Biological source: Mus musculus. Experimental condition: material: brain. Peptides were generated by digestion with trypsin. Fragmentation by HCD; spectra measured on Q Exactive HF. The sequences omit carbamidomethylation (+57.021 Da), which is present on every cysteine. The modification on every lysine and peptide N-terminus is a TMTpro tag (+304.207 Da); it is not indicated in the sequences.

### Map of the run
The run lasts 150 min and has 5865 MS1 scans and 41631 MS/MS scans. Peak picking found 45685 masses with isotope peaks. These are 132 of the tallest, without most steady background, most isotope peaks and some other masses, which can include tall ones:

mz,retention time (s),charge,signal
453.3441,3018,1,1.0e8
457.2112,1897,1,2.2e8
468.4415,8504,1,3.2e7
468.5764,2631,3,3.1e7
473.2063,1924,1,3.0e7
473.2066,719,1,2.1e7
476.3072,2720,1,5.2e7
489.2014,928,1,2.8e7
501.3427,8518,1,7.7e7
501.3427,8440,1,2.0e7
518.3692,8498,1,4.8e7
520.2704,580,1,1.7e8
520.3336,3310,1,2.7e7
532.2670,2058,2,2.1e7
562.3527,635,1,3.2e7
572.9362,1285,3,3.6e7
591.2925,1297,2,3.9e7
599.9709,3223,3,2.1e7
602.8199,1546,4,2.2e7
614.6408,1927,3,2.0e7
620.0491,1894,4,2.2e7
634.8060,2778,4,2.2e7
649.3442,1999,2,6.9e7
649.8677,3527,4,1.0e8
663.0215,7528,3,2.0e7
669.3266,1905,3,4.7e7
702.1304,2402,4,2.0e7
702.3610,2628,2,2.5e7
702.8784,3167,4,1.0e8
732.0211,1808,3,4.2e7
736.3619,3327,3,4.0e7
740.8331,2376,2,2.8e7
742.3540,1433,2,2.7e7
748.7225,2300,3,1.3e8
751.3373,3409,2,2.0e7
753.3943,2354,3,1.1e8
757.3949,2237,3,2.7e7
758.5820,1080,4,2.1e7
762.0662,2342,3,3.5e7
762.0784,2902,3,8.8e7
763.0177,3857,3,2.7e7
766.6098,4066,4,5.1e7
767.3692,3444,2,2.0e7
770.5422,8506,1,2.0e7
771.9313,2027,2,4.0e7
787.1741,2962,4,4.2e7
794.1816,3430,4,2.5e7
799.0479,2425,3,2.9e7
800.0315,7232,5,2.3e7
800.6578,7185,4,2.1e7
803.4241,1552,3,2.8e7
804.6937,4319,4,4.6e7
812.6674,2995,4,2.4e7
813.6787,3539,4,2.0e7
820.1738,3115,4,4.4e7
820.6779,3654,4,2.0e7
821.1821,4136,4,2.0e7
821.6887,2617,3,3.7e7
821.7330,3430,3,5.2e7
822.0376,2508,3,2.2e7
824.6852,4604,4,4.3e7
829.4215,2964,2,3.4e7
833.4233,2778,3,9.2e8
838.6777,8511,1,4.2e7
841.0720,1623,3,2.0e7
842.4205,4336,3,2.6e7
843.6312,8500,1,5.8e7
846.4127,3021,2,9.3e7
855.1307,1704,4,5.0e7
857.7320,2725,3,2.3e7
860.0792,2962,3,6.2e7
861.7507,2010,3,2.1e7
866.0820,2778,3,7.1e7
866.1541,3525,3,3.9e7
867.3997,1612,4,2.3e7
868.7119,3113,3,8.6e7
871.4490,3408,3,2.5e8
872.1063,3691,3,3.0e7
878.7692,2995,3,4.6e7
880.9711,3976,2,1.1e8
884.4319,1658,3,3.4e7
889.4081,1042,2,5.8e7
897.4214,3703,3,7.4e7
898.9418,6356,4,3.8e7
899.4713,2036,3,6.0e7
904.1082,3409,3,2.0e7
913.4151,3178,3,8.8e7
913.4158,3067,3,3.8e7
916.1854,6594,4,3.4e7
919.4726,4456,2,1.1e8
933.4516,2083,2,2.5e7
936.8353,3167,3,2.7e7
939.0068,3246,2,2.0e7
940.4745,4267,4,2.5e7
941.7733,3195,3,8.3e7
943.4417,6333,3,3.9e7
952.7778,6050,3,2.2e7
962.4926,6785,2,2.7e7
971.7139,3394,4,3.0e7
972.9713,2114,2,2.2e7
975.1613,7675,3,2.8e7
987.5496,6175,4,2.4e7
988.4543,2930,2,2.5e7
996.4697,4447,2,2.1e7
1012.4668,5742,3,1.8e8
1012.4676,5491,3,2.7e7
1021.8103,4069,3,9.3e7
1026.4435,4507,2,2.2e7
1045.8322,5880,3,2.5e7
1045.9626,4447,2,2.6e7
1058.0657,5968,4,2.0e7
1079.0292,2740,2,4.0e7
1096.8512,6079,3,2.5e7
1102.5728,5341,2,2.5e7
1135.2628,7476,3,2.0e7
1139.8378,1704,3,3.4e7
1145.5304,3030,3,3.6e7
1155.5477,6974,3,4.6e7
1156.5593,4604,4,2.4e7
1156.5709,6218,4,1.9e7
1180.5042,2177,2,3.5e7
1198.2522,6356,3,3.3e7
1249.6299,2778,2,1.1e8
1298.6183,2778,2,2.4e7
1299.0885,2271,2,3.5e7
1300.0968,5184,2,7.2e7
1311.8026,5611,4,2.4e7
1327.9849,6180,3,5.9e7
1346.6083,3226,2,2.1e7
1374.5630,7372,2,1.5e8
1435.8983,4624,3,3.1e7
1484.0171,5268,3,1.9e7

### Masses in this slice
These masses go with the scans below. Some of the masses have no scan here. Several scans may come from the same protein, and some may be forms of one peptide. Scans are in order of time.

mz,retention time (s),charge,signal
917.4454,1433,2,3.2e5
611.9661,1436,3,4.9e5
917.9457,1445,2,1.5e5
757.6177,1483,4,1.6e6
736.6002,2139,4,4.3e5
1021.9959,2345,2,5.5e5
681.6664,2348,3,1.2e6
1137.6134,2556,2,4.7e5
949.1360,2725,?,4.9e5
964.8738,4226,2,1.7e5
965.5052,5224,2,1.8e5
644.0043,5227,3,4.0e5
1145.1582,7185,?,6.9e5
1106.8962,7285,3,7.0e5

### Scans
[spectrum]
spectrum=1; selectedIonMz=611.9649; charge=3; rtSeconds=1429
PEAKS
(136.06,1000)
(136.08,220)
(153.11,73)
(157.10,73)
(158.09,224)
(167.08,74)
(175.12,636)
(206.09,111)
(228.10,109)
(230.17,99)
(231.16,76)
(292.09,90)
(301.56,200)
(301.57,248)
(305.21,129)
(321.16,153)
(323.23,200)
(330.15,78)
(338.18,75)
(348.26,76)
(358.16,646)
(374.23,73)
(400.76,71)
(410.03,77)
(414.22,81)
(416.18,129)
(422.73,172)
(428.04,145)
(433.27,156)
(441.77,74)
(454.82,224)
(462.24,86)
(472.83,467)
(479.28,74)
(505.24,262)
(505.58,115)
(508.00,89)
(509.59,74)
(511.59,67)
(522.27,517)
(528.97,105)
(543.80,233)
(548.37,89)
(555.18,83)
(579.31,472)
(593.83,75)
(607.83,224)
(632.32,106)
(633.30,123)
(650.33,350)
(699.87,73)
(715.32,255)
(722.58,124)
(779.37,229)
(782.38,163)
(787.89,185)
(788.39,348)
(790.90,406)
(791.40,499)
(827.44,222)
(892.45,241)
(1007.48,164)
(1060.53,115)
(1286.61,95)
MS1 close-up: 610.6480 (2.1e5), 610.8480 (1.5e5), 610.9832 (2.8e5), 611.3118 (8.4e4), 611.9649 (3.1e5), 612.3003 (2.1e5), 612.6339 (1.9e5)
What each peak is: [(358.16, "int DLE"), (175.12, "y1"), (522.27, "y4"), (579.31, "parent-H3PO4+++"), (650.33, "y5"), (505.24, "y4-NH3"), (892.45, "y7"), (543.80, "b7-H3PO4++"), (779.37, "y6"), (158.09, "y1-NH3"), (607.83, "b8-H3PO4++"), (136.08, "imm. Y"), (422.73, "b5-H3PO4++"), (1007.48, "y8"), (433.27, "b1"), (321.16, "y2-NH3"), (305.21, "whole tag"), (633.30, "y5-NH3"), (632.32, "y5-H2O"), (338.18, "y2"), (479.28, "b6-H3PO4++"), (699.87, "b10-H3PO4++")]
Proposed peptide: QAS[Phospho]RDLEQPSYR
Probability correct: 0.99

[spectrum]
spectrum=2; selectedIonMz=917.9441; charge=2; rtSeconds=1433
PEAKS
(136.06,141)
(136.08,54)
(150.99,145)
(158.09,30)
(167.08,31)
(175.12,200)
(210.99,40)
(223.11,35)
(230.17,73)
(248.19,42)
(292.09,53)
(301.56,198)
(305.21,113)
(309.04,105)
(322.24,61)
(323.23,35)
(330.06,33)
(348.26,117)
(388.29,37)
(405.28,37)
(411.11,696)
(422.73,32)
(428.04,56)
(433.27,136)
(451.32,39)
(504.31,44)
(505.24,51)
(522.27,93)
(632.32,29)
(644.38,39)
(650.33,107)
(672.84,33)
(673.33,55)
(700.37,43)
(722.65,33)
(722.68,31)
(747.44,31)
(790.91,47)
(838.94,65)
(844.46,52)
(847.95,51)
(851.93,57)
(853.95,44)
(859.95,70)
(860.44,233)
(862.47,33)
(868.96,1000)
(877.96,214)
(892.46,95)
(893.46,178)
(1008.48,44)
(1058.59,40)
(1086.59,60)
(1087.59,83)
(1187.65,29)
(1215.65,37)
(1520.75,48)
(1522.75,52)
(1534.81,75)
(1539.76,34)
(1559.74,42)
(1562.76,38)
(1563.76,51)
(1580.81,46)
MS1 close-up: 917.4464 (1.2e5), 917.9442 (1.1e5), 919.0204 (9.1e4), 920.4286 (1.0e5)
What each peak is: [(175.12, "y1"), (893.46, "y7 isotope"), (433.27, "b1"), (305.21, "whole tag"), (650.33, "y5"), (892.46, "y7"), (522.27, "y4"), (1087.59, "b7-H3PO4 isotope"), (1086.59, "b7-H3PO4"), (136.08, "imm. Y"), (844.46, "b5-H3PO4"), (505.24, "y4-NH3"), (504.31, "b2"), (405.28, "a1"), (158.09, "y1-NH3"), (632.32, "y5-H2O")]
Proposed peptide: QAS[Phospho]RDLEQPSYR picked at isotope +1
Probability correct: 0.90

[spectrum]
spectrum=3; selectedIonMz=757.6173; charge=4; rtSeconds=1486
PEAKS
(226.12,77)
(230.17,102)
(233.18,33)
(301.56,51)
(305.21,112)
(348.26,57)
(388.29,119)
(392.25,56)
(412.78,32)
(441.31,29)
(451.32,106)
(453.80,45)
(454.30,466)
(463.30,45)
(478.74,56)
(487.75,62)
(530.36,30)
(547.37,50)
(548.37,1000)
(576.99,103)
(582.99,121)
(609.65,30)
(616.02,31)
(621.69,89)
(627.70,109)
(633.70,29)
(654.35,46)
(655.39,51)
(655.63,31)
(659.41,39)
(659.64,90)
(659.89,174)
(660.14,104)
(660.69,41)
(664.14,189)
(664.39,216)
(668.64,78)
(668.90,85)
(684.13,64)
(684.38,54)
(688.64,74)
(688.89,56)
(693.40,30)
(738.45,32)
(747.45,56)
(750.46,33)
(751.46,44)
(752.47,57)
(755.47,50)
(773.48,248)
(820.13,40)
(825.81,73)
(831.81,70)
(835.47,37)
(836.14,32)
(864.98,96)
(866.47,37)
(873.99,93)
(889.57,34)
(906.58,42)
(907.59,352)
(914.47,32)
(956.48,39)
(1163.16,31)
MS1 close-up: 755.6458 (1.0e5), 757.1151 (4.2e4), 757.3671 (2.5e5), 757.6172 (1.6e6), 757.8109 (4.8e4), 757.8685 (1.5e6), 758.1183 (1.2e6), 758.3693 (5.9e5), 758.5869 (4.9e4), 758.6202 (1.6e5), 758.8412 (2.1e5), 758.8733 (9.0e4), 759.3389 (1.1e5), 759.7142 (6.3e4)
What each peak is: nothing assigned
Proposed peptide: unassigned

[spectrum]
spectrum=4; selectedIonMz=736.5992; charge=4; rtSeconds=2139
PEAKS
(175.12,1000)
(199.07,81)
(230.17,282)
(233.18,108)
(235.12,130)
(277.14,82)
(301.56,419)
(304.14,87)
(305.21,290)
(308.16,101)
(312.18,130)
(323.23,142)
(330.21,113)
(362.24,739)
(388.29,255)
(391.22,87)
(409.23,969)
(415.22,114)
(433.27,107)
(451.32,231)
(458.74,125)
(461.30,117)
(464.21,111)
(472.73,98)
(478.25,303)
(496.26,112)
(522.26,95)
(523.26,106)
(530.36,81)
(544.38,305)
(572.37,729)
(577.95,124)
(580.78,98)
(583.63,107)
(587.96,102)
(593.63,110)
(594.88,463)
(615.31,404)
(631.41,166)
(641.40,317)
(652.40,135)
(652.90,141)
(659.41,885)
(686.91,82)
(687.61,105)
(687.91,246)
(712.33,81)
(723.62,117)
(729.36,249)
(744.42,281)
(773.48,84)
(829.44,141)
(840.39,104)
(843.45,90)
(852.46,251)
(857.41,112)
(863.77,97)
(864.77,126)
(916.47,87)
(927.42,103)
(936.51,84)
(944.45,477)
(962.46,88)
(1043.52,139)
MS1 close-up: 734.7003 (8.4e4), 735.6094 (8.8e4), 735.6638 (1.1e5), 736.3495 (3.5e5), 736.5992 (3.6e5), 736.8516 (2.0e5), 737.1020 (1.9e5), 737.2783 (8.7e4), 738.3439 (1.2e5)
What each peak is: [(175.12, "y1"), (409.23, "y3"), (659.41, "b4"), (362.24, "b1"), (572.37, "b3"), (944.45, "y8-H3PO4"), (594.88, "b6++"), (615.31, "y5-H3PO4"), (641.40, "b4-H2O"), (544.38, "a3"), (478.25, "y4-H3PO4"), (305.21, "whole tag"), (744.42, "b9-H3PO4++"), (852.46, "b11-H3PO4++"), (729.36, "y6-H3PO4"), (631.41, "a4"), (652.90, "b7++ isotope"), (1043.52, "y9-H3PO4"), (652.40, "b7++"), (312.18, "y2"), (235.12, "int PH"), (857.41, "y7-H3PO4"), (927.42, "int PKDS[Phospho]D"), (308.16, "y5-H3PO4++"), (472.73, "y8-H3PO4++"), (522.26, "y9-H3PO4++"), (391.22, "y3-H2O"), (686.91, "b8-H3PO4++"), (530.36, "int PK")]
Proposed peptide: GPLSPKDS[Phospho]DSEVSQNHS[Phospho]PHR picked at isotope +1
Probability correct: 0.95

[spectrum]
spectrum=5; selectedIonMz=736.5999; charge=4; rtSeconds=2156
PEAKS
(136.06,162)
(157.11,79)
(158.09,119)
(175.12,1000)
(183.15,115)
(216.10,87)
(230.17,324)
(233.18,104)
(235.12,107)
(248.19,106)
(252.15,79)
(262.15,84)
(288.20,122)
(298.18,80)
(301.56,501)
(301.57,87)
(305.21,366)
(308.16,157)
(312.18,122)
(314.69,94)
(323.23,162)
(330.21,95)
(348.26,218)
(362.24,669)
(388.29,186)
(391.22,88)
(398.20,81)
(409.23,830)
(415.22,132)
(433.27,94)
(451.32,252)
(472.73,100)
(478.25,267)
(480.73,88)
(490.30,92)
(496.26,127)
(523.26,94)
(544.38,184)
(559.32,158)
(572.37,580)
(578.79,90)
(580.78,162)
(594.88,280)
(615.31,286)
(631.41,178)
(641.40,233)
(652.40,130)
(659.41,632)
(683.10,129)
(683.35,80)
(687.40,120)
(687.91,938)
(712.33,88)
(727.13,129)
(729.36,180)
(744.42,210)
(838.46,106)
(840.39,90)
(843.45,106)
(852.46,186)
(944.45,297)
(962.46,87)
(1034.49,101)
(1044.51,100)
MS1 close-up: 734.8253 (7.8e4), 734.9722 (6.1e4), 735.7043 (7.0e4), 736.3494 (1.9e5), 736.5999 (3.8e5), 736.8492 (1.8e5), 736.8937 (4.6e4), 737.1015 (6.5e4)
What each peak is: [(175.12, "y1"), (409.23, "y3"), (362.24, "b1"), (659.41, "b4"), (572.37, "b3"), (305.21, "whole tag"), (944.45, "y8-H3PO4"), (615.31, "y5-H3PO4"), (594.88, "b6++"), (478.25, "y4-H3PO4"), (641.40, "b4-H2O"), (744.42, "b9-H3PO4++"), (852.46, "b11-H3PO4++"), (544.38, "a3"), (729.36, "y6-H3PO4"), (631.41, "a4"), (308.16, "y5-H3PO4++"), (652.40, "b7++"), (312.18, "y2"), (158.09, "y1-NH3"), (235.12, "int PH"), (472.73, "y8-H3PO4++"), (391.22, "y3-H2O"), (216.10, "int SQ"), (298.18, "int PLS"), (157.11, "y1-H2O")]
Proposed peptide: GPLSPKDS[Phospho]DSEVSQNHS[Phospho]PHR picked at isotope +1
Probability correct: 0.85
Close rivals: GPLSPKDSDS[Phospho]EVSQNHS[Phospho]PHR picked at isotope +1 [0.15]
These differ only in where the modification sits.

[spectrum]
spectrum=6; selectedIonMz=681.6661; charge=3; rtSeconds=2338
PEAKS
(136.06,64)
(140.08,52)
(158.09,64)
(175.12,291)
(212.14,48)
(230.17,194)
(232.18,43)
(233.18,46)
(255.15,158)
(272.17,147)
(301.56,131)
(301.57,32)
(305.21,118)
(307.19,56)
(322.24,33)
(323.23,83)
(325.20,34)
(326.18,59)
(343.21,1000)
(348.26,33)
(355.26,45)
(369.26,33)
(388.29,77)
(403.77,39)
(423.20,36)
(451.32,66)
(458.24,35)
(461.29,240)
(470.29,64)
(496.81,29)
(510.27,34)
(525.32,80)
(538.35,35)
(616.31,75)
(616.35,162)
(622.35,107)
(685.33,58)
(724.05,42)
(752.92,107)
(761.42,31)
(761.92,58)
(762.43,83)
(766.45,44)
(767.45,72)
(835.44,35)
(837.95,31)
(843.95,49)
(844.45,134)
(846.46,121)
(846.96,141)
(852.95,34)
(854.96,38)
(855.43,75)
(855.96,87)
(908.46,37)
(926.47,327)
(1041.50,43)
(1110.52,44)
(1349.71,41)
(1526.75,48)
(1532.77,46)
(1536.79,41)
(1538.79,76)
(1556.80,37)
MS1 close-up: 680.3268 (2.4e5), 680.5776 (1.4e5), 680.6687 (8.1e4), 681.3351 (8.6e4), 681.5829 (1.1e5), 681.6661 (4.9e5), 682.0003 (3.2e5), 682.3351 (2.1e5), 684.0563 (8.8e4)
What each peak is: [(343.21, "y3"), (926.47, "y10-H3PO4"), (175.12, "y1"), (461.29, "b3-H3PO4++"), (255.15, "y2-NH3"), (272.17, "y2"), (305.21, "whole tag"), (525.32, "b5-H3PO4++"), (855.43, "y9-H3PO4"), (616.31, "y6"), (158.09, "y1-NH3"), (326.18, "y3-NH3"), (685.33, "y7-H3PO4"), (1041.50, "y11-H3PO4"), (403.77, "b2-H3PO4++"), (458.24, "y4"), (325.20, "y3-H2O"), (510.27, "b3++"), (369.26, "b1++"), (496.81, "b4-H3PO4++")]
Proposed peptide: KS[Phospho]DAGIS[Phospho]SADAPR
Probability correct: 0.95

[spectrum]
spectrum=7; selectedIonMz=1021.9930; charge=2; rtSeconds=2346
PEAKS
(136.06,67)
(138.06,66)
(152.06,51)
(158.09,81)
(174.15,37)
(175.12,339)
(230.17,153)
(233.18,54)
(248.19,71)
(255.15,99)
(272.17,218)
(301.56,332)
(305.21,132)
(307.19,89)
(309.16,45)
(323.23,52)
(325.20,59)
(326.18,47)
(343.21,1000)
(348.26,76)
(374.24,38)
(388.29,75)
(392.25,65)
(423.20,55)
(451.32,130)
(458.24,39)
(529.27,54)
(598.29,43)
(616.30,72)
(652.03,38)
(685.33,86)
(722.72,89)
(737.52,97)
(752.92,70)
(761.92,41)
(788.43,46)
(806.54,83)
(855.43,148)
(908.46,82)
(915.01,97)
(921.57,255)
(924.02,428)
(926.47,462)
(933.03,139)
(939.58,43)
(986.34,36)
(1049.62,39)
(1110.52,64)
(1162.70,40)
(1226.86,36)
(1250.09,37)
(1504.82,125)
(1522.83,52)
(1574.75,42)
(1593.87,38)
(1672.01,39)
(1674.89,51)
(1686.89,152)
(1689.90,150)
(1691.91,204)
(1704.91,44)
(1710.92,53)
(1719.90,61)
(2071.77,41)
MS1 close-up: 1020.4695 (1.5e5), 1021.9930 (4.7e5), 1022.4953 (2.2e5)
Same neutral mass as scan 6, at another charge and at about the same time. Recurring here: scan 6's y1, y2, y3, y4 and y6.
What each peak is: [(343.21, "y3"), (926.47, "y10-H3PO4"), (175.12, "y1"), (921.57, "b3-H3PO4"), (272.17, "y2"), (855.43, "y9-H3PO4"), (305.21, "whole tag"), (255.15, "y2-NH3"), (737.52, "b1"), (685.33, "y7-H3PO4"), (806.54, "b2-H3PO4"), (158.09, "y1-NH3"), (616.30, "y6"), (325.20, "y3-H2O"), (529.27, "y5"), (326.18, "y3-NH3"), (598.29, "y6-H2O"), (1162.70, "b6-H3PO4"), (458.24, "y4"), (1049.62, "b5-H3PO4")]
Proposed peptide: KS[Phospho]DAGIS[Phospho]SADAPR
Probability correct: 0.75
Close rivals: KS[Phospho]DAGISS[Phospho]ADAPR [0.25]
These differ only in where the modification sits.

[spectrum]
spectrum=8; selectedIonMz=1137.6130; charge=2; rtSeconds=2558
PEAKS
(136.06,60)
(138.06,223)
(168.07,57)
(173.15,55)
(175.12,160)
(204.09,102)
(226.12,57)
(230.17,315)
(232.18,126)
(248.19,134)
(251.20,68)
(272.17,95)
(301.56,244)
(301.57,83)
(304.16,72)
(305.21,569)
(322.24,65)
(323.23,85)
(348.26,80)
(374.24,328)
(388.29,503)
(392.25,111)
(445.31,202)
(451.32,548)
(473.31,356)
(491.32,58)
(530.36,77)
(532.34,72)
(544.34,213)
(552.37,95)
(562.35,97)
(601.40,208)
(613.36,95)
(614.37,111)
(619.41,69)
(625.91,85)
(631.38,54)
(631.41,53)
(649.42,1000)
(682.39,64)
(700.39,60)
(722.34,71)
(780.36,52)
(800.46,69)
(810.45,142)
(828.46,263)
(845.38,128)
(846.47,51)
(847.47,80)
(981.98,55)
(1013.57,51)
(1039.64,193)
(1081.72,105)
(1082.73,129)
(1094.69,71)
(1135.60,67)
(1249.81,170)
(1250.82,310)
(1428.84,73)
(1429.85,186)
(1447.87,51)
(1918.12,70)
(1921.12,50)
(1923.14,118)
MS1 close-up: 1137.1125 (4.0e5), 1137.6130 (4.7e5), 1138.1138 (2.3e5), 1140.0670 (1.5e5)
What each peak is: [(649.42, "y3"), (305.21, "whole tag"), (451.32, "y1"), (473.31, "b2-H2O"), (1250.82, "y6 isotope"), (544.34, "b3-H2O"), (601.40, "int PAK"), (1249.81, "y6"), (1082.73, "y4 isotope"), (392.25, "b1"), (1081.72, "y4"), (562.35, "b3"), (552.37, "y2"), (491.32, "b2"), (631.38, "b4-H3PO4"), (631.41, "y3-H2O")]
Proposed peptide: SVAS[Phospho]S[Phospho]QPAKPTK picked at isotope +1
Probability correct: 0.90
Close rivals: S[Phospho]VASS[Phospho]QPAKPTK picked at isotope +1 [0.05]
These differ only in where the modification sits.

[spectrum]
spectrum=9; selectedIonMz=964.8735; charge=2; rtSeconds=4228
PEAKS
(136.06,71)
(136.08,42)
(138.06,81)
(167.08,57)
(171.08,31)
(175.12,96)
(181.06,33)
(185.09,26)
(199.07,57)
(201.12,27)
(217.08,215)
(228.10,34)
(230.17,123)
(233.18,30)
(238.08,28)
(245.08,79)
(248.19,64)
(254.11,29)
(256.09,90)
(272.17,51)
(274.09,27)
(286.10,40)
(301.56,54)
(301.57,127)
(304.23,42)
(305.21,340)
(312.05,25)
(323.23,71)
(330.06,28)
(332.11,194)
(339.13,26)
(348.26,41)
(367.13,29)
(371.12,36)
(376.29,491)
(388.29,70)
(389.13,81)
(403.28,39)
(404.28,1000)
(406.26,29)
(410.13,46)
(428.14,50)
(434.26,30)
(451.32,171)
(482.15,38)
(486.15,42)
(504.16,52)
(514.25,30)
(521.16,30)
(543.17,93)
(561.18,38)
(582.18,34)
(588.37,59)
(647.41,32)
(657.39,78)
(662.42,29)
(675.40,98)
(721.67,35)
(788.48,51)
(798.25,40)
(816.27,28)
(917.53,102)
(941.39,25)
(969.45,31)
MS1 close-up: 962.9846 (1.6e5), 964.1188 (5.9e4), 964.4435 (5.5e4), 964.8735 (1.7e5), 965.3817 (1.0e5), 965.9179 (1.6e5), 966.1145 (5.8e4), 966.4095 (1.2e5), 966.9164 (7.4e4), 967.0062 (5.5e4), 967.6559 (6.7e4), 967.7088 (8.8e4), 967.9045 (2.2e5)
What each peak is: [(404.28, "b1"), (376.29, "a1"), (305.21, "whole tag"), (217.08, "y2-H3PO4"), (332.11, "y3-H3PO4"), (917.53, "b6"), (675.40, "b4"), (389.13, "y4-H3PO4"), (657.39, "b4-H2O"), (588.37, "b3"), (167.08, "int PS-H2O"), (504.16, "y5-H3PO4"), (788.48, "b5"), (561.18, "y6-H3PO4"), (647.41, "a4"), (514.25, "int PSSLE"), (201.12, "int SL"), (185.09, "int PS")]
Proposed peptide: VPSSLEGS[Phospho]EGDGDT[Phospho]D
Probability correct: 0.99

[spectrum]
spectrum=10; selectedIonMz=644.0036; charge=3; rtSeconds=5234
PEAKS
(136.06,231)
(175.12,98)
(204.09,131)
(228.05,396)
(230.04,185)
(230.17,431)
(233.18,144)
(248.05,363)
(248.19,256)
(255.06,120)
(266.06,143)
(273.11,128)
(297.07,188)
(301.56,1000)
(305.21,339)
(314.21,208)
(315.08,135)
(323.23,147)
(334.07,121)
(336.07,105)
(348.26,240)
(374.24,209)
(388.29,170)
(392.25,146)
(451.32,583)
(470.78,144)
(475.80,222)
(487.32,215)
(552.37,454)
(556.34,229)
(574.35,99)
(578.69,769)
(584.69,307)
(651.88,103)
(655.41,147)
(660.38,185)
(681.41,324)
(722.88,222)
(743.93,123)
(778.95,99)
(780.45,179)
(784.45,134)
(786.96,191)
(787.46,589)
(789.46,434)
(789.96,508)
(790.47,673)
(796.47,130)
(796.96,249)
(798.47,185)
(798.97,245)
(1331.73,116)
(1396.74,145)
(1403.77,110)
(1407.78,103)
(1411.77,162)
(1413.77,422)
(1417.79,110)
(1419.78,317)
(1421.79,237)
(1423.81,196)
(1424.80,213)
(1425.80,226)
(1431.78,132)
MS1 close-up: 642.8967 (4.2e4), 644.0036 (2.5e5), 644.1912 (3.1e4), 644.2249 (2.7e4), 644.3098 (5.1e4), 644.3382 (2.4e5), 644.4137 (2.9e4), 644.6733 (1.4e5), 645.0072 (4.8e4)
What each peak is: [(451.32, "y1"), (552.37, "y2"), (305.21, "whole tag"), (681.41, "y3"), (475.80, "y5++"), (487.32, "b2-H3PO4")]
Proposed peptide: S[Phospho]LS[Phospho]VERLETK
Probability correct: 0.90

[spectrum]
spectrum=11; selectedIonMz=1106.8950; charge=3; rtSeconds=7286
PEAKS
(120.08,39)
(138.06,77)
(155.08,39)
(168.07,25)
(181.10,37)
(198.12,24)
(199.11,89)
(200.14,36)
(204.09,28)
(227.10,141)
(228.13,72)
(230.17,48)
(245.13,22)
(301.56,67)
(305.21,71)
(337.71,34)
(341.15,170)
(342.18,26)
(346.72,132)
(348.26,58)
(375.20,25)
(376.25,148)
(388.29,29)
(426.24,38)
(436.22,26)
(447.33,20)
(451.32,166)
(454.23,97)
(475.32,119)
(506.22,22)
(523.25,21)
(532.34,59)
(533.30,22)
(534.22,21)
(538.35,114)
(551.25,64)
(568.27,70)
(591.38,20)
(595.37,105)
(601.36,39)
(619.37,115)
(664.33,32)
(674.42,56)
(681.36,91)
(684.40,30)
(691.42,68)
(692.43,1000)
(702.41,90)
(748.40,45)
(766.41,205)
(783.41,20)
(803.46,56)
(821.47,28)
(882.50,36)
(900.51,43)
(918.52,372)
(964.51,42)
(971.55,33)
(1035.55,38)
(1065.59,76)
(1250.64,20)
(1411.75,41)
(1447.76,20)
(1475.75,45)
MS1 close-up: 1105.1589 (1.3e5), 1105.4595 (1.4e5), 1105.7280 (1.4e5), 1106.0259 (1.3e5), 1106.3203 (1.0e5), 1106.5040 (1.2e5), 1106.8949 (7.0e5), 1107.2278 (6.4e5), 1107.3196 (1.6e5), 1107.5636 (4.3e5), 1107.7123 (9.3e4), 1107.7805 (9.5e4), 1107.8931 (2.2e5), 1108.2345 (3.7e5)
What each peak is: [(692.43, "y4"), (918.52, "y6"), (766.41, "b5"), (341.15, "int PEN"), (451.32, "y1"), (376.25, "b1"), (227.10, "int PE"), (346.72, "y4++"), (475.32, "b2"), (619.37, "b4"), (538.35, "y2"), (595.37, "y3"), (454.23, "int PENL"), (681.36, "int PENLNL"), (702.41, "b5-CH4SO"), (199.11, "int PT"), (1065.59, "y7"), (228.13, "int NL"), (305.21, "whole tag"), (568.27, "int PENLN"), (532.34, "b3"), (348.26, "a1"), (803.46, "y5-H2O"), (674.42, "y4-H2O"), (1475.75, "b14-H3PO4"), (748.40, "b5-H2O"), (900.51, "y6-H2O"), (964.51, "b7"), (601.36, "b4-H2O"), (120.08, "imm. F"), (155.08, "int PG"), (1035.55, "b8"), (181.10, "int PT-H2O"), (200.14, "int NL-CO"), (337.71, "y4-H2O++"), (971.55, "b8-CH4SO"), (821.47, "y5"), (342.18, "int NLN"), (375.20, "int NLF"), (245.13, "int FP"), (533.30, "y7++"), (447.33, "a2"), (591.38, "a4"), (1250.64, "b11")]
Proposed peptide: AVGSM[Oxidation]PTAGSAGS[Phospho]VPENLNLFPEPGSK
Probability correct: 0.95
Close rivals: AVGSM[Oxidation]PTAGS[Phospho]AGSVPENLNLFPEPGSK [0.05]
These differ only in where the modification sits.

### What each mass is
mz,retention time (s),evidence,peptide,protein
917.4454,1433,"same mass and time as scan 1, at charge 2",QAS[Phospho]RDLEQPSYR,Tjp1
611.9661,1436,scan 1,QAS[Phospho]RDLEQPSYR,Tjp1
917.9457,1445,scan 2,QAS[Phospho]RDLEQPSYR picked at isotope +1,Tjp1
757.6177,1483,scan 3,unknown,-
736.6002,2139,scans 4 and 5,GPLSPKDS[Phospho]DSEVSQNHS[Phospho]PHR picked at isotope +1,Ptpn3
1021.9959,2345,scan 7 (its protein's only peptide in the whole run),KS[Phospho]DAGIS[Phospho]SADAPR (site uncertain),Lingo1 (rests on one peptide)
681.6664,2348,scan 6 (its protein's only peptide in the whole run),KS[Phospho]DAGIS[Phospho]SADAPR,Lingo1 (rests on one peptide)
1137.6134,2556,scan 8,SVAS[Phospho]S[Phospho]QPAKPTK picked at isotope +1 (site uncertain),Tjp1
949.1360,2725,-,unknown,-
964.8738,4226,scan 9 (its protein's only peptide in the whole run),VPSSLEGS[Phospho]EGDGDT[Phospho]D,Pus1 (rests on one peptide)
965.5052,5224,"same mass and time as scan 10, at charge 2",S[Phospho]LS[Phospho]VERLETK,Ptpn3
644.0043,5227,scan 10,S[Phospho]LS[Phospho]VERLETK,Ptpn3
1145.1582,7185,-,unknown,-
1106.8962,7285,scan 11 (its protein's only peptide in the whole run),AVGSM[Oxidation]PTAGSAGS[Phospho]VPENLNLFPEPGSK (site uncertain),Smap2 (rests on one peptide)

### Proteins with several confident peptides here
- Scans 1, 2 and 8: 2 peptides of Tight junction protein 1 (Tjp1, P39447). These scans cover residues 175-186 and 1049-1060 of its 1745 residues.
- Scans 4, 5 and 10: 2 peptides of Tyrosine-protein phosphatase non-receptor type 3 (Ptpn3, A2ALK8). These scans cover residues 357-366 and 418-437 of its 913 residues.